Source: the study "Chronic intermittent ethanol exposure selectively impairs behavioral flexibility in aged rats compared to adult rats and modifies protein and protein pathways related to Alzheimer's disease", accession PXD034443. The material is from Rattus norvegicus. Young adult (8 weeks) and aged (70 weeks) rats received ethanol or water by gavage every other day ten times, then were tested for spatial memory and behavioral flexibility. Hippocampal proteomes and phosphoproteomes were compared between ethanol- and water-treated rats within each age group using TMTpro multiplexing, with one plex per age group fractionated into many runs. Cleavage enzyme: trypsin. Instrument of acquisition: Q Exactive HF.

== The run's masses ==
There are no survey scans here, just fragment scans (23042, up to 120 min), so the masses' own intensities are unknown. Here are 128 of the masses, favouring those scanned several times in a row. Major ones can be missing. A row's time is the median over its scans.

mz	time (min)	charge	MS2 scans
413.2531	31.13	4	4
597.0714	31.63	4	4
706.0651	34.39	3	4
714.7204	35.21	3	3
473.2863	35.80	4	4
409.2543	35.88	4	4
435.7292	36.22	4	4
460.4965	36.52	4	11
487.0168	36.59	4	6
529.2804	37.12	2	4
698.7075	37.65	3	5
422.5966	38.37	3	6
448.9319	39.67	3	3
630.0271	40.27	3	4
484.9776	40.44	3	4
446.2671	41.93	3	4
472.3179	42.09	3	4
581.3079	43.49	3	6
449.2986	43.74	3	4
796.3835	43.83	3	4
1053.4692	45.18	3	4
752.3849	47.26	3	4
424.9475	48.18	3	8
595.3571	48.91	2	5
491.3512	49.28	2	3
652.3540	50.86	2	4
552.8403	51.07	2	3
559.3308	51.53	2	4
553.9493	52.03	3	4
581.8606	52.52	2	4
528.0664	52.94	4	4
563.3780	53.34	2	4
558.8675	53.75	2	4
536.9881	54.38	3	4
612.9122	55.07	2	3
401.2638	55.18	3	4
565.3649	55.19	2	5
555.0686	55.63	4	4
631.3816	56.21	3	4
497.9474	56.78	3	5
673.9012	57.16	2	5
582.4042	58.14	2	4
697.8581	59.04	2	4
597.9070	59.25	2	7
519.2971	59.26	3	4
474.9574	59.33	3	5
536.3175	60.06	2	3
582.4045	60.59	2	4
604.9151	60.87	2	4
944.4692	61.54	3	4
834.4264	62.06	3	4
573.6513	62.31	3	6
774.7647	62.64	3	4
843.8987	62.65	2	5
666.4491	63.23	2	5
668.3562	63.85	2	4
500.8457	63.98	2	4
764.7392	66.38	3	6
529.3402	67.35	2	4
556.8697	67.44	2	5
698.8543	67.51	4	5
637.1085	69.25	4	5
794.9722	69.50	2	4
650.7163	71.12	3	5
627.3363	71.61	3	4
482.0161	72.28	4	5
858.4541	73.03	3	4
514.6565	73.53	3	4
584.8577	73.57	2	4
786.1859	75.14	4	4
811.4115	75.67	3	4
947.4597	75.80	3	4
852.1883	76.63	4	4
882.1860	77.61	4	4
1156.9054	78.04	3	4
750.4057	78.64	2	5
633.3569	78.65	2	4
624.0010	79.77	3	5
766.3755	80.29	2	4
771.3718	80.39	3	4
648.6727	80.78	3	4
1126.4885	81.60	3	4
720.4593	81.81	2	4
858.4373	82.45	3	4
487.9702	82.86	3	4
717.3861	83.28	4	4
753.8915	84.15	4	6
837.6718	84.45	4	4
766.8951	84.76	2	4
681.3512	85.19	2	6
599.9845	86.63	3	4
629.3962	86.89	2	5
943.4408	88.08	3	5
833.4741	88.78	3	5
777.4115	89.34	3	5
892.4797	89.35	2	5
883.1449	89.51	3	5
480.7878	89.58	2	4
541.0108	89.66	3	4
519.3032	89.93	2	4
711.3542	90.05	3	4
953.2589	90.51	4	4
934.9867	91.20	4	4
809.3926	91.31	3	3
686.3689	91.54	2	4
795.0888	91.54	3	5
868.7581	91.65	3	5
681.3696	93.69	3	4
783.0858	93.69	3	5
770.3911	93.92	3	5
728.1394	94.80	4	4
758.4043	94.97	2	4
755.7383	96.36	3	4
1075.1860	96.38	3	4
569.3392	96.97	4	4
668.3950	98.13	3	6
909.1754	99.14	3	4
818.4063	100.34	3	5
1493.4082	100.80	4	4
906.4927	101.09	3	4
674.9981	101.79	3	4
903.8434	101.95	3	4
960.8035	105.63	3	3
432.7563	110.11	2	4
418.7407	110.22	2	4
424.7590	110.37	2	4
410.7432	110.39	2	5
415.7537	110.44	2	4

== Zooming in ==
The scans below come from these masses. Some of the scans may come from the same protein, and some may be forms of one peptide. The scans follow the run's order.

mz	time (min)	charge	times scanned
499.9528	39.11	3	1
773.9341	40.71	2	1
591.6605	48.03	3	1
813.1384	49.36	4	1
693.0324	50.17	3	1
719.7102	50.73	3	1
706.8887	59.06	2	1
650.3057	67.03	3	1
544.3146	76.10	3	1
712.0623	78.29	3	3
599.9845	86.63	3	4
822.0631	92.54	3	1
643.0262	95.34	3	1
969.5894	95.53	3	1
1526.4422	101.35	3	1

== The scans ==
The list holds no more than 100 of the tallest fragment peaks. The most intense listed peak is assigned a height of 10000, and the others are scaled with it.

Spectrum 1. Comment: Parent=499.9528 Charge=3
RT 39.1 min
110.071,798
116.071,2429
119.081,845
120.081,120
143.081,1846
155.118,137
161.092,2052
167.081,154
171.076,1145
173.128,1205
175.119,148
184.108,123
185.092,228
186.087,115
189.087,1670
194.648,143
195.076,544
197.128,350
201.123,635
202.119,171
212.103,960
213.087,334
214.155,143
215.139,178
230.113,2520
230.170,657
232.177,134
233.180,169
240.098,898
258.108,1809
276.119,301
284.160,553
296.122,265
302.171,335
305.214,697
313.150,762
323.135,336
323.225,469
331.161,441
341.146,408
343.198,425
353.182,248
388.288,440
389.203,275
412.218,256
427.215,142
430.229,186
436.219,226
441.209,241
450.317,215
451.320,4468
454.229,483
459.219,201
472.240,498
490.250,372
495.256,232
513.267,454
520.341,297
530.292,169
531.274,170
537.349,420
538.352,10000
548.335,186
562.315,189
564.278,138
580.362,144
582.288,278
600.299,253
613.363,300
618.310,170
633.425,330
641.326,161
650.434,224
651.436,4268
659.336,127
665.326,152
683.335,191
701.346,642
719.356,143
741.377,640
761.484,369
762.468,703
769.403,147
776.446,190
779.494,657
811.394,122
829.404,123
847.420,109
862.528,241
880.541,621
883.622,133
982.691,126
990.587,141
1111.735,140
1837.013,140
Match: STSITQTQLSK(+304.21)
Certainty: secure, 99%
Source protein: NADH-ubiquinone oxidoreductase chain 5 (Mt-nd5, P11661)
Peak assignments: 451.320 y1, 538.352 y2, 651.436 y3, 779.494 y4, 880.541 y5, 189.087 b2, 276.119 b3, 389.203 b4, 490.250 b5, 618.310 b6, 719.356 b7, 847.420 b8, 520.341 y2-H2O, 633.425 y3-H2O, 761.484 y4-H2O, 762.468 y4-NH3, 862.528 y5-H2O, 990.587 y6-H2O, 171.076 b2-H2O, 258.108 b3-H2O, 472.240 b5-H2O, 600.299 b6-H2O, 701.346 b7-H2O, 829.404 b8-H2O, 161.092 a2, 173.128 int(SI-CO), 197.128 int(IT-H2O), 201.123 int(SI), 202.119 int(TQ-CO), 212.103 int(TQ-H2O), 215.139 int(IT), 230.113 int(TQ), 284.160 int(TSI-H2O), 302.171 int(TSI), 313.150 int(TQT-H2O), 331.161 int(TQT), 343.198 int(ITQ), 430.229 int(SITQ), 459.219 int(TQTQ), 305.214 cleaved tag

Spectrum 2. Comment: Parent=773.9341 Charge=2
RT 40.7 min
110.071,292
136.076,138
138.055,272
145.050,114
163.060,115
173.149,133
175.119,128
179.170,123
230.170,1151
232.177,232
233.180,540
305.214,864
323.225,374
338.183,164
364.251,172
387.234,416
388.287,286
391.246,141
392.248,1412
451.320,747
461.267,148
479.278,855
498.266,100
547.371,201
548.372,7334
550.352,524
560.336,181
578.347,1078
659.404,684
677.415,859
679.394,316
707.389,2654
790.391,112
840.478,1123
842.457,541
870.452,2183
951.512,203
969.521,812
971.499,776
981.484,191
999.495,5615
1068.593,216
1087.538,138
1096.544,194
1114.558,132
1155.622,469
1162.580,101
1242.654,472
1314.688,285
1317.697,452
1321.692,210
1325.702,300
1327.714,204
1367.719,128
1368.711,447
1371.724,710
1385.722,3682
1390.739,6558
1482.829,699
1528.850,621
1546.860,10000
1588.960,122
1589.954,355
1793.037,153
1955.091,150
Match: (+304.21)-SSVEYEPK(+304.21)
Certainty: secure, 99%
Source protein: Propionyl-CoA carboxylase alpha chain, mitochondrial (Pcca, P14882)
Peak assignments: 451.320 y1, 548.372 y2, 677.415 y3, 840.478 y4, 969.521 y5, 1068.593 y6, 1155.622 y7, 392.248 b1, 479.278 b2, 578.347 b3, 707.389 b4, 870.452 b5, 999.495 b6, 1096.544 b7, 659.404 y3-H2O, 951.512 y5-H2O, 461.267 b2-H2O, 560.336 b3-H2O, 981.484 b6-H2O, 364.251 a1, 550.352 a3, 679.394 a4, 842.457 a5, 971.499 a6, 1546.860 parent, 136.076 immonium Y, 305.214 cleaved tag

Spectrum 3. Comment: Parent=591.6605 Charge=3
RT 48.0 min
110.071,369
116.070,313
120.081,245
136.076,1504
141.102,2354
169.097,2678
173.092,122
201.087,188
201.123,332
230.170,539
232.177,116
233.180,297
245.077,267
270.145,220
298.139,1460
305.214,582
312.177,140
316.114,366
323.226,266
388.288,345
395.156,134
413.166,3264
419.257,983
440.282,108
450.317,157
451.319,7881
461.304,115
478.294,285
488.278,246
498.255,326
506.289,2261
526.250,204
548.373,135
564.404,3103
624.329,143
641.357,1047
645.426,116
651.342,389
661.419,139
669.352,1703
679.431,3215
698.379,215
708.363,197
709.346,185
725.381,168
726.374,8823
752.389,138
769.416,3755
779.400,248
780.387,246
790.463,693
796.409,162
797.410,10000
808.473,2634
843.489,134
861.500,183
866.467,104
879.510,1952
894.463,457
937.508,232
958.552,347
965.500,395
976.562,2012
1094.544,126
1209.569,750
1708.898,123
Match: (+304.21)-NSYGAPAEDIK(+304.21)
Certainty: secure, 99%
Source protein: Catenin delta 2 (Ctnnd2, F1M787)
Peak assignments: 451.319 y1, 564.404 y2, 679.431 y3, 808.473 y4, 879.510 y5, 976.562 y6, 419.257 b1, 506.289 b2, 669.352 b3, 726.374 b4, 797.410 b5, 894.463 b6, 965.500 b7, 1094.544 b8, 1209.569 b9, 661.419 y3-H2O, 790.463 y4-H2O, 861.500 y5-H2O, 958.552 y6-H2O, 488.278 b2-H2O, 651.342 b3-H2O, 708.363 b4-H2O, 709.346 b4-NH3, 779.400 b5-H2O, 780.387 b5-NH3, 478.294 a2, 641.357 a3, 698.379 a4, 769.416 a5, 866.467 a6, 937.508 a7, 141.102 int(AP-CO), 169.097 int(AP), 173.092 int(AE-CO), 201.087 int(AE), 245.077 int(ED), 298.139 int(PAE), 316.114 int(AED), 413.166 int(PAED), 526.250 int(PAEDI), 136.076 immonium Y, 305.214 cleaved tag

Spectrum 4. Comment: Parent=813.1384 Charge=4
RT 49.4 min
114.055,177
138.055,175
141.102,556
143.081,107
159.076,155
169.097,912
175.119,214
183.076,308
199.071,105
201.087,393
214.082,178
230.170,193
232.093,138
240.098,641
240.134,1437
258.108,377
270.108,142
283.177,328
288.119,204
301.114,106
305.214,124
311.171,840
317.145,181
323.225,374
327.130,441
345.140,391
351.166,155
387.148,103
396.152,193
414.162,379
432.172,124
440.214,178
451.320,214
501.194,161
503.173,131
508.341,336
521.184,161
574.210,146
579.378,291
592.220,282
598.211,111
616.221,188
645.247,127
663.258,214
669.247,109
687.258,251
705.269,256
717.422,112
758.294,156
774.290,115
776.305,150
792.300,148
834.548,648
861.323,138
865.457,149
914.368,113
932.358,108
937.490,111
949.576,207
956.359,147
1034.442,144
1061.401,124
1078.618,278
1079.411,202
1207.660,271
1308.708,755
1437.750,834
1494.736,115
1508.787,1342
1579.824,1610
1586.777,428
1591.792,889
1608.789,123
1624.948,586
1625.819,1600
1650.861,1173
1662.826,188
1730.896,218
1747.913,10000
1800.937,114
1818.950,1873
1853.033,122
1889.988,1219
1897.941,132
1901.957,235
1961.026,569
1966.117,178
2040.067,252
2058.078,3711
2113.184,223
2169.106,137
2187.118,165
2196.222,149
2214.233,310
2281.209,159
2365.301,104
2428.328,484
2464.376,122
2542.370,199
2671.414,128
Match: (+42.01)-ASGSSSDAAESAEPAAAPAAAETEEDQVK(+304.21)R
Certainty: secure, 99%
Source protein: Tyrosyl-DNA phosphodiesterase 2 (Tdp2, Q3T1H5)
Peak assignments: 175.119 y1, 834.548 y4, 949.576 y5, 1078.618 y6, 1207.660 y7, 1308.708 y8, 1437.750 y9, 1508.787 y10, 1579.824 y11, 1650.861 y12, 1747.913 y13, 1818.950 y14, 1889.988 y15, 1961.026 y16, 2058.078 y17, 2187.118 y18, 114.055 b1, 201.087 b2, 258.108 b3, 345.140 b4, 432.172 b5, 705.269 b8, 776.305 b9, 1730.896 y13-NH3, 865.457 y13-H2O 2+, 1800.937 y14-H2O, 2040.067 y17-H2O, 2169.106 y18-H2O, 183.076 b2-H2O, 240.098 b3-H2O, 327.130 b4-H2O, 414.162 b5-H2O, 501.194 b6-H2O, 616.221 b7-H2O, 687.258 b8-H2O, 758.294 b9-H2O, 317.145 a4, 141.102 int(PA-CO), 143.081 int(AA), 159.076 int(SA), 169.097 int(PA), 214.082 int(SGS-H2O), 232.093 int(SGS), 240.134 int(PAA), 270.108 int(AES-H2O), 288.119 int(AES), 311.171 int(PAAA), 387.148 int(DAAE), 440.214 int(PAAAE), 305.214 cleaved tag

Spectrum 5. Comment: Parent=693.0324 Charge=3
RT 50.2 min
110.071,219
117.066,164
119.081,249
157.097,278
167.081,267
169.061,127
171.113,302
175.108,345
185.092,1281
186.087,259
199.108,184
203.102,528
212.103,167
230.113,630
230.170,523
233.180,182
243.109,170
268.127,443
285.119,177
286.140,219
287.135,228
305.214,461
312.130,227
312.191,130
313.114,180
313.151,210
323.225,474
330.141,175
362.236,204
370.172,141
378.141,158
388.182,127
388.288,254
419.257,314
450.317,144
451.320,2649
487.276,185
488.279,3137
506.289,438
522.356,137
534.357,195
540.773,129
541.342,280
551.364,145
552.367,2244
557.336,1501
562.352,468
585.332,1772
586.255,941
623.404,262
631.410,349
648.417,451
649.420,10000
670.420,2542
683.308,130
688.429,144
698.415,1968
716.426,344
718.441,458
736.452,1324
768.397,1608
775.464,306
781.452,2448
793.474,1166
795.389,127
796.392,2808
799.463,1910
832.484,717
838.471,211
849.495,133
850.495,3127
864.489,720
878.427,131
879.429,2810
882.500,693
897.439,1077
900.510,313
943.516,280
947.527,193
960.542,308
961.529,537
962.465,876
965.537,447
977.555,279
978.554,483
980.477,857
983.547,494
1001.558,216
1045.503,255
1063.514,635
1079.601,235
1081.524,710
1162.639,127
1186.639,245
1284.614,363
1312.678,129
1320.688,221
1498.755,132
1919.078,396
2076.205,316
Match: (+304.21)-GGS(+79.97)PLTTTQGGSPTK(+304.21)
Certainty: secure, 98%
Source protein: Catenin delta 2 (Ctnnd2, F1M787)
Peak assignments: 451.320 y1, 552.367 y2, 649.420 y3, 736.452 y4, 793.474 y5, 850.495 y6, 978.554 y7, 1079.601 y8, 362.236 b1, 419.257 b2, 586.255 b3, 683.308 b4, 796.392 b5, 897.439 b6, 1284.614 b10, 534.357 y2-H2O, 631.410 y3-H2O, 718.441 y4-H2O, 775.464 y5-H2O, 832.484 y6-H2O, 960.542 y7-H2O, 961.529 y7-NH3, 1162.639 y9-H2O, 488.279 b3-H3PO4, 585.332 b4-H3PO4, 698.415 b5-H3PO4, 799.463 b6-H3PO4, 879.429 b6-H2O, 900.510 b7-H3PO4, 980.477 b7-H2O, 1001.558 b8-H3PO4, 1081.524 b8-H2O, 1186.639 b10-H3PO4, 768.397 a5, 157.097 int(SP-CO), 167.081 int(SP-H2O), 171.113 int(PT-CO), 175.108 int(TT-CO), 185.092 int(SP), 186.087 int(QG), 199.108 int(PT), 203.102 int(TT), 212.103 int(TQ-H2O), 230.113 int(TQ), 243.109 int(QGG), 268.127 int(SPT-H2O), 286.140 int(SPT), 287.135 int(TQG), 312.191 int(PLT), 330.141 int(QGGS), 378.141 int(S(+79.97)PL), 388.182 int(TTQG), 305.214 cleaved tag

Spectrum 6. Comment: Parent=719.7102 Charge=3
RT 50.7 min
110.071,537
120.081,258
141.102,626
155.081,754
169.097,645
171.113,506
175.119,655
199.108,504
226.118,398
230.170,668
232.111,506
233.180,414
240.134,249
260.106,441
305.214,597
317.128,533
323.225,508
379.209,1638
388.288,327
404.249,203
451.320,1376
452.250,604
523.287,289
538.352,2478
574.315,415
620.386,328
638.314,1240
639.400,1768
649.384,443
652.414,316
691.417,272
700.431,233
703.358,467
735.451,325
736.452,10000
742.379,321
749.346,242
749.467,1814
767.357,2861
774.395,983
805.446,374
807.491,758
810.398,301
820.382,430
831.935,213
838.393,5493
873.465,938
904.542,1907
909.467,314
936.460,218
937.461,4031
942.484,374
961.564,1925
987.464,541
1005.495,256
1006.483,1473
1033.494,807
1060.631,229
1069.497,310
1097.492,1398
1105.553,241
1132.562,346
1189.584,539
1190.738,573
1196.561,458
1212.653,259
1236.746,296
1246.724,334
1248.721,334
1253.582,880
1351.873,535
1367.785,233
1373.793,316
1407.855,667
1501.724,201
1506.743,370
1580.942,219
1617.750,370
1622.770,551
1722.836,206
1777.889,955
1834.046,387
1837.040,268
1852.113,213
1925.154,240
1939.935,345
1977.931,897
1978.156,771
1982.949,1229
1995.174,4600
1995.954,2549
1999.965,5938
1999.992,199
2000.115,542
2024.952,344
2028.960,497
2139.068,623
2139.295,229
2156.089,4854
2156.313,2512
Match: (+304.21)-M(+15.99)ADEAVC(+57.02)VGPAPTSK(+304.21)
Certainty: secure, 99%
Source protein: Propionyl-CoA carboxylase alpha chain, mitochondrial (Pcca, P14882)
Peak assignments: 451.320 y1, 538.352 y2, 639.400 y3, 736.452 y4, 807.491 y5, 404.249 y5 2+, 904.542 y6, 961.564 y7, 1060.631 y8, 452.250 b1, 523.287 b2, 638.314 b3, 767.357 b4, 838.393 b5, 937.461 b6, 1097.492 b7, 1196.561 b8, 1253.582 b9, 574.315 b3-CH4SO, 703.358 b4-CH4SO, 749.346 b4-H2O, 774.395 b5-CH4SO, 820.382 b5-H2O, 873.465 b6-CH4SO, 1033.494 b7-CH4SO, 1132.562 b8-CH4SO, 1189.584 b9-CH4SO, 810.398 a5, 909.467 a6, 1069.497 a7, 141.102 int(PA-CO), 155.081 int(GP), 169.097 int(PA), 171.113 int(AV), 199.108 int(PT), 226.118 int(GPA), 232.111 int(VC(+57.02)-CO), 260.106 int(VC(+57.02)), 317.128 int(C(+57.02)VG), 305.214 cleaved tag

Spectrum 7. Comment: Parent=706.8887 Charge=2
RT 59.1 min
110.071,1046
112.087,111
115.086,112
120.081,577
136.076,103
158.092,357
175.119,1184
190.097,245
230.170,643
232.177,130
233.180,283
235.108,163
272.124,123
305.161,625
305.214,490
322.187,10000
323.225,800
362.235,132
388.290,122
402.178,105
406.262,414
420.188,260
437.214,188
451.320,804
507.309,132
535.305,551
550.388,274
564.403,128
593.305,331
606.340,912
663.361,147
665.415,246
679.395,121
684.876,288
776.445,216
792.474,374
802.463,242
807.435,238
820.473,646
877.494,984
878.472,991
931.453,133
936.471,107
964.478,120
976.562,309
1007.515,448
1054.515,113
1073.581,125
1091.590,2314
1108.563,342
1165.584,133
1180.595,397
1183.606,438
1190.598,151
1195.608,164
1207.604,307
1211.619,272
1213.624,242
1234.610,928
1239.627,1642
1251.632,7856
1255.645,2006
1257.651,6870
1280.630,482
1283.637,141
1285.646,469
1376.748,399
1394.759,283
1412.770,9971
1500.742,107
Match: (+304.21)-TEATIGVDFR
Certainty: secure, 99%
Source protein: small monomeric GTPase (Rab33a, D3ZCU8)
Peak assignments: 175.119 y1, 322.187 y2, 437.214 y3, 593.305 y5, 807.435 y7, 878.472 y8, 1007.515 y9, 406.262 b1, 535.305 b2, 606.340 b3, 820.473 b5, 877.494 b6, 976.562 b7, 1091.590 b8, 158.092 y1-NH3, 305.161 y2-NH3, 420.188 y3-NH3, 802.463 b5-H2O, 1073.581 b8-H2O, 507.309 a2, 792.474 a5, 1412.770 parent, 272.124 int(GVD), 112.087 immonium R-NH3, 120.081 immonium F, 305.214 cleaved tag

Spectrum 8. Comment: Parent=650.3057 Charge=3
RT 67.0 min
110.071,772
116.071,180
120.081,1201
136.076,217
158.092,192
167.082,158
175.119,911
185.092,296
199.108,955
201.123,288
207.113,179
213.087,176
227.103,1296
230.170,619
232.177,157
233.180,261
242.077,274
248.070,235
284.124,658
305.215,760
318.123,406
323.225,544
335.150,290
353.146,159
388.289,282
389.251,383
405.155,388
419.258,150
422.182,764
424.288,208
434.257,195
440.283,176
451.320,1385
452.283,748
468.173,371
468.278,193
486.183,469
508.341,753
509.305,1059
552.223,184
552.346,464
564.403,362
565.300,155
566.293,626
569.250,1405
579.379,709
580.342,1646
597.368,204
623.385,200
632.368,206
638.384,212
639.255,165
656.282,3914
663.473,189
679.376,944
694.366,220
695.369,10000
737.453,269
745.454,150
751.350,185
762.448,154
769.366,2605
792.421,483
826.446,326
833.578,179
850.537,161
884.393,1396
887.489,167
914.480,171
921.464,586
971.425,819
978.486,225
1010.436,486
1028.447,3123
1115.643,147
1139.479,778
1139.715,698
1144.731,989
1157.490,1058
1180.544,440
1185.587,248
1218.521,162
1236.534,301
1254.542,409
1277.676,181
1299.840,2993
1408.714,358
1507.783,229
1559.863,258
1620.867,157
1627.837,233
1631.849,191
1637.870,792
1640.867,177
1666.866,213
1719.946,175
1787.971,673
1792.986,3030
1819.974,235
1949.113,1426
Match: (+304.21)-FGADPEGSDLSFSC(+57.02)R
Certainty: secure, 99%
Source protein: Calcium/calmodulin-dependent protein kinase II inhibitor 2 (Camk2n2, Q9Z2N6)
Peak assignments: 175.119 y1, 335.150 y2, 422.182 y3, 569.250 y4, 656.282 y5, 769.366 y6, 884.393 y7, 971.425 y8, 1028.447 y9, 1157.490 y10, 1254.542 y11, 452.283 b1, 509.305 b2, 580.342 b3, 695.369 b4, 792.421 b5, 921.464 b6, 978.486 b7, 1180.544 b9, 158.092 y1-NH3, 318.123 y2-NH3, 405.155 y3-NH3, 552.223 y4-NH3, 639.255 y5-NH3, 751.350 y6-H2O, 1010.436 y9-H2O, 1139.479 y10-H2O, 1236.534 y11-H2O, 424.288 a1, 552.346 a3, 185.092 int(DP-CO), 199.108 int(PE-CO), 201.123 int(LS), 213.087 int(DP), 227.103 int(PE), 248.070 int(SC(+57.02)), 284.124 int(ADP), 486.183 int(PEGSD), 120.081 immonium F, 305.215 cleaved tag

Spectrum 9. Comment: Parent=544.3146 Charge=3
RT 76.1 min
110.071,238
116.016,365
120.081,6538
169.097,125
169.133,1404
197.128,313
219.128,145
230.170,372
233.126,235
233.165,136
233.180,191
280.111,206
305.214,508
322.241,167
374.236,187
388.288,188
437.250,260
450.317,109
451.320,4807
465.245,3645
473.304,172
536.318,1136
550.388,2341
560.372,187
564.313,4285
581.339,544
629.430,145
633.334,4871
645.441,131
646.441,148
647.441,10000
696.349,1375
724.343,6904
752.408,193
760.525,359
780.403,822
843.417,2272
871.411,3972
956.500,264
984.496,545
Match: (+304.21)-C(+57.02)VC(+57.02)FLPVK(+304.21)
Certainty: secure, 99%
Source protein: Trimeric intracellular cation channel type A (Tmem38a, A6ZIQ8)
Peak assignments: 451.320 y1, 550.388 y2, 647.441 y3, 760.525 y4, 465.245 b1, 564.313 b2, 724.343 b3, 871.411 b4, 984.496 b5, 629.430 y3-H2O, 437.250 a1, 536.318 a2, 696.349 a3, 843.417 a4, 956.500 a5, 169.133 int(PV-CO), 197.128 int(PV), 120.081 immonium F, 305.214 cleaved tag

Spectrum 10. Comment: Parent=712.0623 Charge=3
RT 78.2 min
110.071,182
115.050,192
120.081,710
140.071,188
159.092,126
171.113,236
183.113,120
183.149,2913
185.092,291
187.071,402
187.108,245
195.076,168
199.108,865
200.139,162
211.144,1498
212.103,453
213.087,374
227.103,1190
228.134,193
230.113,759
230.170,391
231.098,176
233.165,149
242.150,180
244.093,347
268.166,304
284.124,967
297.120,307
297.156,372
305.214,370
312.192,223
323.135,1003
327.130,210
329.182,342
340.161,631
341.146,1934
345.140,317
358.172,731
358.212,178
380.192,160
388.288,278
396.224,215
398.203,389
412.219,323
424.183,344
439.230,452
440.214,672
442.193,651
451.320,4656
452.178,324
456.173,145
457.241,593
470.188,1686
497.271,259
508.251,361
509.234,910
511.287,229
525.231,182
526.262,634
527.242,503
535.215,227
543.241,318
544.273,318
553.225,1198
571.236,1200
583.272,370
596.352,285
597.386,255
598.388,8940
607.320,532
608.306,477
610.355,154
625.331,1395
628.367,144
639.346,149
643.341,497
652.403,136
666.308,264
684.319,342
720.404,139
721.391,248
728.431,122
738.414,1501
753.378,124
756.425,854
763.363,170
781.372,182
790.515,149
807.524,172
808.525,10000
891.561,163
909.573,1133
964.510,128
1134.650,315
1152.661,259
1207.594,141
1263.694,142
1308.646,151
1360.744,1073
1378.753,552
Match: QTQVSVLPEGGETPLFK(+304.21)
Certainty: secure, 99%
Source protein: Gelsolin (Gsn, Q68FP1)
Peak assignments: 451.320 y1, 598.388 y2, 808.525 y4, 909.573 y5, 1152.661 y8, 1378.753 y10, 230.113 b2, 358.172 b3, 457.241 b4, 544.273 b5, 643.341 b6, 756.425 b7, 790.515 y4-H2O, 891.561 y5-H2O, 1134.650 y8-H2O, 1263.694 y9-H2O, 1360.744 y10-H2O, 212.103 b2-H2O, 213.087 b2-NH3, 340.161 b3-H2O, 341.146 b3-NH3, 439.230 b4-H2O, 440.214 b4-NH3, 526.262 b5-H2O, 527.242 b5-NH3, 625.331 b6-H2O, 738.414 b7-H2O, 964.510 b9-H2O, 1207.594 b12-H2O, 1308.646 b13-H2O, 728.431 a7, 115.050 int(GG), 171.113 int(TP-CO), 183.149 int(LP-CO), 187.071 int(EG), 187.108 int(VS), 199.108 int(TP), 200.139 int(QV-CO), 211.144 int(LP), 227.103 int(PE), 228.134 int(QV), 231.098 int(ET), 244.093 int(EGG), 284.124 int(PEG), 312.192 int(TPL), 329.182 int(TQV), 345.140 int(GGET), 358.212 int(PLF), 470.188 int(PEGGE), 571.236 int(PEGGET), 120.081 immonium F, 305.214 cleaved tag

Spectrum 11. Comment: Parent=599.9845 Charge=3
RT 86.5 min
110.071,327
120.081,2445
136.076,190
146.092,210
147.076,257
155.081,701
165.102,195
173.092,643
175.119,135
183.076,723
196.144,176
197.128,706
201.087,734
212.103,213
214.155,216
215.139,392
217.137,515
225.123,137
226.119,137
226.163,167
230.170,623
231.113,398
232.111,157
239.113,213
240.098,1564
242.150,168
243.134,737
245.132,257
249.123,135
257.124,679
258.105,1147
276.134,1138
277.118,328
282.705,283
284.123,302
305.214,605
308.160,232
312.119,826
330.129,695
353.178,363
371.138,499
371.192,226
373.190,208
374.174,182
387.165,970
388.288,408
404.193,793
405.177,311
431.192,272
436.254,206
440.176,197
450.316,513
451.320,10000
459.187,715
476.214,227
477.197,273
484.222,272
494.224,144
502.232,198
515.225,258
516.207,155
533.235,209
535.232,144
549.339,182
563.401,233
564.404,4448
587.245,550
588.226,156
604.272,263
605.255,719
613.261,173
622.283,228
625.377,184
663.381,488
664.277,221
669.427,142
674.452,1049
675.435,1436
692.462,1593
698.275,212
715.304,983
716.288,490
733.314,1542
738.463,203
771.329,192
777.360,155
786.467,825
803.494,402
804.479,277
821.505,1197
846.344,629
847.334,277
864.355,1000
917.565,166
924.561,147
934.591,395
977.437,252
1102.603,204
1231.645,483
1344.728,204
Match: EAEFQQMLEQLK(+304.21)
Certainty: secure, 99%
Source protein: Sodium channel protein type 2 subunit alpha (Scn2a, P04775) (or a close relative)
Peak assignments: 451.320 y1, 226.163 y1 2+, 564.404 y2, 282.705 y2 2+, 692.462 y3, 821.505 y4, 934.591 y5, 201.087 b2, 330.129 b3, 477.197 b4, 605.255 b5, 733.314 b6, 864.355 b7, 977.437 b8, 674.452 y3-H2O, 675.435 y3-NH3, 803.494 y4-H2O, 804.479 y4-NH3, 917.565 y5-NH3, 183.076 b2-H2O, 312.119 b3-H2O, 459.187 b4-H2O, 587.245 b5-H2O, 588.226 b5-NH3, 715.304 b6-H2O, 716.288 b6-NH3, 846.344 b7-H2O, 847.334 b7-NH3, 173.092 a2, 214.155 int(QL-CO), 215.139 int(LE-CO), 217.137 int(ML-CO), 225.123 int(LE-H2O), 242.150 int(QL), 243.134 int(LE), 245.132 int(ML), 249.123 int(EF-CO), 257.124 int(QQ), 276.134 int(FQ), 277.118 int(EF), 371.192 int(LEQ), 373.190 int(QML), 374.174 int(MLE), 387.165 int(EFQ-H2O), 404.193 int(FQQ), 405.177 int(EFQ), 476.214 int(AEFQ), 502.232 int(QMLE), 533.235 int(EFQQ), 535.232 int(FQQM), 120.081 immonium F, 305.214 cleaved tag

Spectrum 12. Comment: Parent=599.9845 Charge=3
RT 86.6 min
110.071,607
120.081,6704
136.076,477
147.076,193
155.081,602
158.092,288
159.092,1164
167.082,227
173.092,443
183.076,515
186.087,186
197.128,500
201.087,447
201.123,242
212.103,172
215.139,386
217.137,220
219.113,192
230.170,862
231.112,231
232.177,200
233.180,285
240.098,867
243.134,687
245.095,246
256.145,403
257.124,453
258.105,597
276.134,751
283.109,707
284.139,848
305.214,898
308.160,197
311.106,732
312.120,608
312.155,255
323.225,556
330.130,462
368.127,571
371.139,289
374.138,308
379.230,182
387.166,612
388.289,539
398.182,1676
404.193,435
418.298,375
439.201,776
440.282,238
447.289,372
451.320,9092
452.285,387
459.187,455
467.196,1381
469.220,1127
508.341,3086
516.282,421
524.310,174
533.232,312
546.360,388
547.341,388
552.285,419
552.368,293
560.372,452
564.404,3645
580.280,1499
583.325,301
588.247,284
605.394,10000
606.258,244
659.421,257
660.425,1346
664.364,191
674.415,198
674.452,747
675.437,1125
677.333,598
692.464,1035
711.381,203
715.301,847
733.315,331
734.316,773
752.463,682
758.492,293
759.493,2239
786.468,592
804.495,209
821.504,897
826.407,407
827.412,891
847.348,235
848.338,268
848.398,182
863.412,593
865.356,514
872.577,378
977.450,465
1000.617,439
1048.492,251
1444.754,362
The same precursor as scan 11 and at about the same time. The peaks in common include scan 11's b2, b3, b6, y1, y2, y3 and y4.
Match: EAEFQQMLEQLK(+304.21)
Certainty: secure, 99%
Source protein: Sodium channel protein type 2 subunit alpha (Scn2a, P04775) (or a close relative)
Peak assignments: 451.320 y1, 564.404 y2, 692.464 y3, 821.504 y4, 201.087 b2, 330.130 b3, 733.315 b6, 674.452 y3-H2O, 675.437 y3-NH3, 524.310 y6-H2O 2+, 183.076 b2-H2O, 312.120 b3-H2O, 459.187 b4-H2O, 715.301 b6-H2O, 173.092 a2, 404.193 int(FQQ), 533.232 int(EFQQ), 120.081 immonium F, 305.214 cleaved tag

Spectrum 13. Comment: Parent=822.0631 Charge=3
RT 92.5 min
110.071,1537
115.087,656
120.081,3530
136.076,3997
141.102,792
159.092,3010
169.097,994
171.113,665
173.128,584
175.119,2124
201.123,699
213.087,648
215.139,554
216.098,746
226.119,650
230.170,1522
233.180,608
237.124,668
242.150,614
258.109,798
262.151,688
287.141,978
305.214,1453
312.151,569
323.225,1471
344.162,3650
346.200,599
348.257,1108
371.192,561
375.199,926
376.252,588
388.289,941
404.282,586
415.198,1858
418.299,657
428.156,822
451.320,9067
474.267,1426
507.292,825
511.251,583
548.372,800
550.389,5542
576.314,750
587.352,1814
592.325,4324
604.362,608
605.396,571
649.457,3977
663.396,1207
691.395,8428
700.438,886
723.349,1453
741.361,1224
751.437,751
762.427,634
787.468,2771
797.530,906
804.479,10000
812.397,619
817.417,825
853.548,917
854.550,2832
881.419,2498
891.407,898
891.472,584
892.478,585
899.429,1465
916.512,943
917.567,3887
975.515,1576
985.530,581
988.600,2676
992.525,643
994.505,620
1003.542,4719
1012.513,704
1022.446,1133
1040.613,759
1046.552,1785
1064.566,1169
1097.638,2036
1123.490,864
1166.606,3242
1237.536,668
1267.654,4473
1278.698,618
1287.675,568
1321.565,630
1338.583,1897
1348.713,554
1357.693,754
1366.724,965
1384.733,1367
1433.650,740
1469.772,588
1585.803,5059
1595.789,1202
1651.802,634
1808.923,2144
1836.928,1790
Match: (+304.21)-AMSM(+15.99)ASILTNTMEELEESR at M+1
Certainty: probable, 90%
Source protein: Sodium channel protein type 2 subunit alpha (Scn2a, P04775)
Peak assignments: 175.119 y1, 262.151 y2, 891.407 y7, 1022.446 y8, 1123.490 y9, 1237.536 y10, 1338.583 y11, 376.252 b1, 507.292 b2, 741.361 b4, 812.397 b5, 899.429 b6, 1012.513 b7, 1321.565 y11-NH3, 1433.650 y12-H2O, 576.314 b3-H2O, 723.349 b4-H2O, 881.419 b6-H2O, 994.505 b7-H2O, 348.257 a1, 305.214 cleaved tag

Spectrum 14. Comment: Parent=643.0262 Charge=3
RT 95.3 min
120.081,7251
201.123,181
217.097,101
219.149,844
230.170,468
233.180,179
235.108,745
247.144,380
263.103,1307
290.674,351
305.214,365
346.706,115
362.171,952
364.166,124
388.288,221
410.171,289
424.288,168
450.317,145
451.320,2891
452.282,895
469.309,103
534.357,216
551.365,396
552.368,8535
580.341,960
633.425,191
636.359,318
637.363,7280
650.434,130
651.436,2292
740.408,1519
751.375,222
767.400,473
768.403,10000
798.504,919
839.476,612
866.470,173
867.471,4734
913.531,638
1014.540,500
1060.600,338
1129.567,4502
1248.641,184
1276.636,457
Match: (+304.21)-FQGMVFDFVTK(+304.21)
Certainty: secure, 99%
Source protein: Sodium channel protein type 2 subunit alpha (Scn2a, P04775)
Peak assignments: 451.320 y1, 552.368 y2, 651.436 y3, 798.504 y4, 913.531 y5, 1060.600 y6, 452.282 b1, 580.341 b2, 637.363 b3, 768.403 b4, 867.471 b5, 1014.540 b6, 1129.567 b7, 1276.636 b8, 534.357 y2-H2O, 633.425 y3-H2O, 751.375 b4-NH3, 424.288 a1, 740.408 a4, 839.476 a5, 1248.641 a8, 201.123 int(VT), 219.149 int(VF-CO), 235.108 int(FD-CO), 247.144 int(VF), 263.103 int(FD), 362.171 int(VFD), 410.171 int(FDF), 120.081 immonium F, 305.214 cleaved tag

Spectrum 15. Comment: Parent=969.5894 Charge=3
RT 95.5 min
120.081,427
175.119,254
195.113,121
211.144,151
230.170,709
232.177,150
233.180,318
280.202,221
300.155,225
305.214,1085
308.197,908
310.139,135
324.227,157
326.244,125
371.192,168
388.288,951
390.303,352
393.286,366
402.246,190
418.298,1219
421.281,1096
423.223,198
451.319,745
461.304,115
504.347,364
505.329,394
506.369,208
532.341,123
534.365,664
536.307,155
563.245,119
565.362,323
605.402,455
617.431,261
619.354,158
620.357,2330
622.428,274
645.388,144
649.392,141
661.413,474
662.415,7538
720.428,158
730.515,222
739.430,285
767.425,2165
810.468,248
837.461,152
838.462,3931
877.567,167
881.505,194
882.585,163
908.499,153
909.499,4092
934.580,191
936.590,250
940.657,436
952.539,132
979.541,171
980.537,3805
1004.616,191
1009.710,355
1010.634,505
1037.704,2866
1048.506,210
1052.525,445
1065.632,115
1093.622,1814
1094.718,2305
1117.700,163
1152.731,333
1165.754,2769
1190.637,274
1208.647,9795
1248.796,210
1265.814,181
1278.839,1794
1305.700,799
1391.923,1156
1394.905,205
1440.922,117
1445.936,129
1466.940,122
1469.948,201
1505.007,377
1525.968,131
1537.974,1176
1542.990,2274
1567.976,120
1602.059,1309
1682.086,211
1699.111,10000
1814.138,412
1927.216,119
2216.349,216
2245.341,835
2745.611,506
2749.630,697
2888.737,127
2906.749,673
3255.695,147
Match: (+304.21)-LSDFAAALDPPLLIAK(+304.21)PNK(+304.21)
Certainty: secure, 99%
Source protein: Sodium channel protein type 2 subunit alpha (Scn2a, P04775) (or a close relative)
Peak assignments: 451.319 y1, 565.362 y2, 662.415 y3, 1094.718 y4, 1165.754 y5, 1278.839 y6, 1391.923 y7, 1505.007 y8, 1602.059 y9, 1699.111 y10, 1814.138 y11, 1927.216 y12, 418.298 b1, 505.329 b2, 620.357 b3, 767.425 b4, 838.462 b5, 909.499 b6, 980.537 b7, 1093.622 b8, 1208.647 b9, 1305.700 b10, 2245.341 b16, 645.388 y3-NH3, 1682.086 y10-NH3, 1190.637 b9-H2O, 390.303 a1, 739.430 a4, 810.468 a5, 881.505 a6, 952.539 a7, 1065.632 a8, 2906.749 parent, 195.113 int(PP), 211.144 int(PL), 300.155 int(ALD), 308.197 int(PPL), 310.139 int(DPP), 324.227 int(PLL), 371.192 int(AALD), 421.281 int(PPLL), 423.223 int(LDPP), 504.347 int(AK(+304.21)), 534.365 int(PPLLI), 605.402 int(PPLLIA), 617.431 int(IAK(+304.21)), 730.515 int(LIAK(+304.21)), 940.657 int(PLLIAK(+304.21)), 120.081 immonium F, 305.214 cleaved tag

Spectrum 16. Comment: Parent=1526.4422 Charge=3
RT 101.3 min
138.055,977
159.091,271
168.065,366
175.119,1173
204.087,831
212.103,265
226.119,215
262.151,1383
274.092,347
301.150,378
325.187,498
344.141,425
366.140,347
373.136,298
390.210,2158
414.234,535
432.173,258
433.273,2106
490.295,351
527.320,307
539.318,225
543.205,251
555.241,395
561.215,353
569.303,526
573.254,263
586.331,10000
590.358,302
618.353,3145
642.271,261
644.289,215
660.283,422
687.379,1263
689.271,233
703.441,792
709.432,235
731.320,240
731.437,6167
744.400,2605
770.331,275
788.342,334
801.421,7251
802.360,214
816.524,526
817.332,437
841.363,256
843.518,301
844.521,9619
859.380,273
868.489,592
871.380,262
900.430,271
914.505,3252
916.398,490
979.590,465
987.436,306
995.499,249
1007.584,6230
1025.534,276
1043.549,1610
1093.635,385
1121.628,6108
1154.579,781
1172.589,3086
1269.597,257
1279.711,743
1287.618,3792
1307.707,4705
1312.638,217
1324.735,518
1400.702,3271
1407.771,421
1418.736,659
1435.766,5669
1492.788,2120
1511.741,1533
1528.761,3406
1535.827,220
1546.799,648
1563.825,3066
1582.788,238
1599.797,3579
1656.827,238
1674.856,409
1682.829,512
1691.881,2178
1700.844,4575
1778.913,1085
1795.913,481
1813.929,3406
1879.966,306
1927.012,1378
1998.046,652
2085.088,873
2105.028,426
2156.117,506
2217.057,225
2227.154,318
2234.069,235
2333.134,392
Match: (+304.21)-QGQIIYNWQGAQSTQDEVAASAILTAQLDEELGGTPVQSR
Certainty: secure, 99%
Source protein: Gelsolin (Gsn, Q68FP1)
Peak assignments: 175.119 y1, 262.151 y2, 390.210 y3, 586.331 y5, 687.379 y6, 744.400 y7, 801.421 y8, 914.505 y9, 1043.549 y10, 1172.589 y11, 1287.618 y12, 1400.702 y13, 1528.761 y14, 1599.797 y15, 1700.844 y16, 1813.929 y17, 1927.012 y18, 1998.046 y19, 2085.088 y20, 2156.117 y21, 2227.154 y22, 433.273 b1, 490.295 b2, 618.353 b3, 731.437 b4, 844.521 b5, 1007.584 b6, 1121.628 b7, 1307.707 b8, 1435.766 b9, 1492.788 b10, 1563.825 b11, 1691.881 b12, 1778.913 b13, 1879.966 b14, 569.303 y5-NH3, 1025.534 y10-H2O, 1154.579 y11-H2O, 1269.597 y12-H2O, 1511.741 y14-NH3, 1682.829 y16-H2O, 1795.913 y17-H2O, 1418.736 b9-NH3, 1546.799 b11-NH3, 1674.856 b12-NH3, 2105.028 b16-H2O, 2234.069 b17-H2O, 2333.134 b18-H2O, 590.358 a3, 703.441 a4, 816.524 a5, 979.590 a6, 1093.635 a7, 1279.711 a8, 1407.771 a9, 1535.827 a11, 301.150 int(TAQ), 325.187 int(PVQ), 373.136 int(QDE), 414.234 int(LTAQ), 432.173 int(STQD), 159.091 immonium W

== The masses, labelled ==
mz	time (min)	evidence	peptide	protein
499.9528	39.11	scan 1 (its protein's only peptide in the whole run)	STSITQTQLSK(+304.21)	Mt-nd5 (rests on one peptide)
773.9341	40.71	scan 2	(+304.21)-SSVEYEPK(+304.21)	Pcca
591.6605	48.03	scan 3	(+304.21)-NSYGAPAEDIK(+304.21)	Ctnnd2
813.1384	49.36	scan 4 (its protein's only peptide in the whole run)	(+42.01)-ASGSSSDAAESAEPAAAPAAAETEEDQVK(+304.21)R	Tdp2 (rests on one peptide)
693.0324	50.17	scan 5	(+304.21)-GGS(+79.97)PLTTTQGGSPTK(+304.21)	Ctnnd2
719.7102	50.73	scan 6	(+304.21)-M(+15.99)ADEAVC(+57.02)VGPAPTSK(+304.21)	Pcca
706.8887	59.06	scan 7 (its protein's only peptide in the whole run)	(+304.21)-TEATIGVDFR	Rab33a (rests on one peptide)
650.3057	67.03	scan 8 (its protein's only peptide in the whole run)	(+304.21)-FGADPEGSDLSFSC(+57.02)R	Camk2n2 (rests on one peptide)
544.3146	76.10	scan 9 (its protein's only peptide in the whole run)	(+304.21)-C(+57.02)VC(+57.02)FLPVK(+304.21)	Tmem38a (rests on one peptide)
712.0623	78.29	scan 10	QTQVSVLPEGGETPLFK(+304.21)	Gsn
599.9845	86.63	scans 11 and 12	EAEFQQMLEQLK(+304.21)	Scn2a (or a close relative)
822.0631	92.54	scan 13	(+304.21)-AMSM(+15.99)ASILTNTMEELEESR at M+1	Scn2a
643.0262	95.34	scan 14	(+304.21)-FQGMVFDFVTK(+304.21)	Scn2a
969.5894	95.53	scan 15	(+304.21)-LSDFAAALDPPLLIAK(+304.21)PNK(+304.21)	Scn2a (or a close relative)
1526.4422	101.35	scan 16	(+304.21)-QGQIIYNWQGAQSTQDEVAASAILTAQLDEELGGTPVQSR	Gsn

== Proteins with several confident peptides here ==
- Scans 2 and 6: 2 peptides of Propionyl-CoA carboxylase alpha chain, mitochondrial (Pcca, P14882). These scans cover residues 61-68 and 114-128 of its 737 residues.
- Scans 3 and 5: 2 peptides of Catenin delta 2 (Ctnnd2, F1M787). These scans cover residues 262-276 and 1148-1158 of its 1247 residues.
- Scans 10 and 16: 2 peptides of Gelsolin (Gsn, Q68FP1). These scans cover residues 372-388 and 484-523 of its 780 residues.
- Scans 11, 12, 13, 14 and 15: 4 peptides of Sodium channel protein type 2 subunit alpha (Scn2a, P04775). These scans cover residues 443-454, 704-722, 1520-1530 and 1818-1836 of its 2005 residues. 2 of the peptides could also come from a close relative.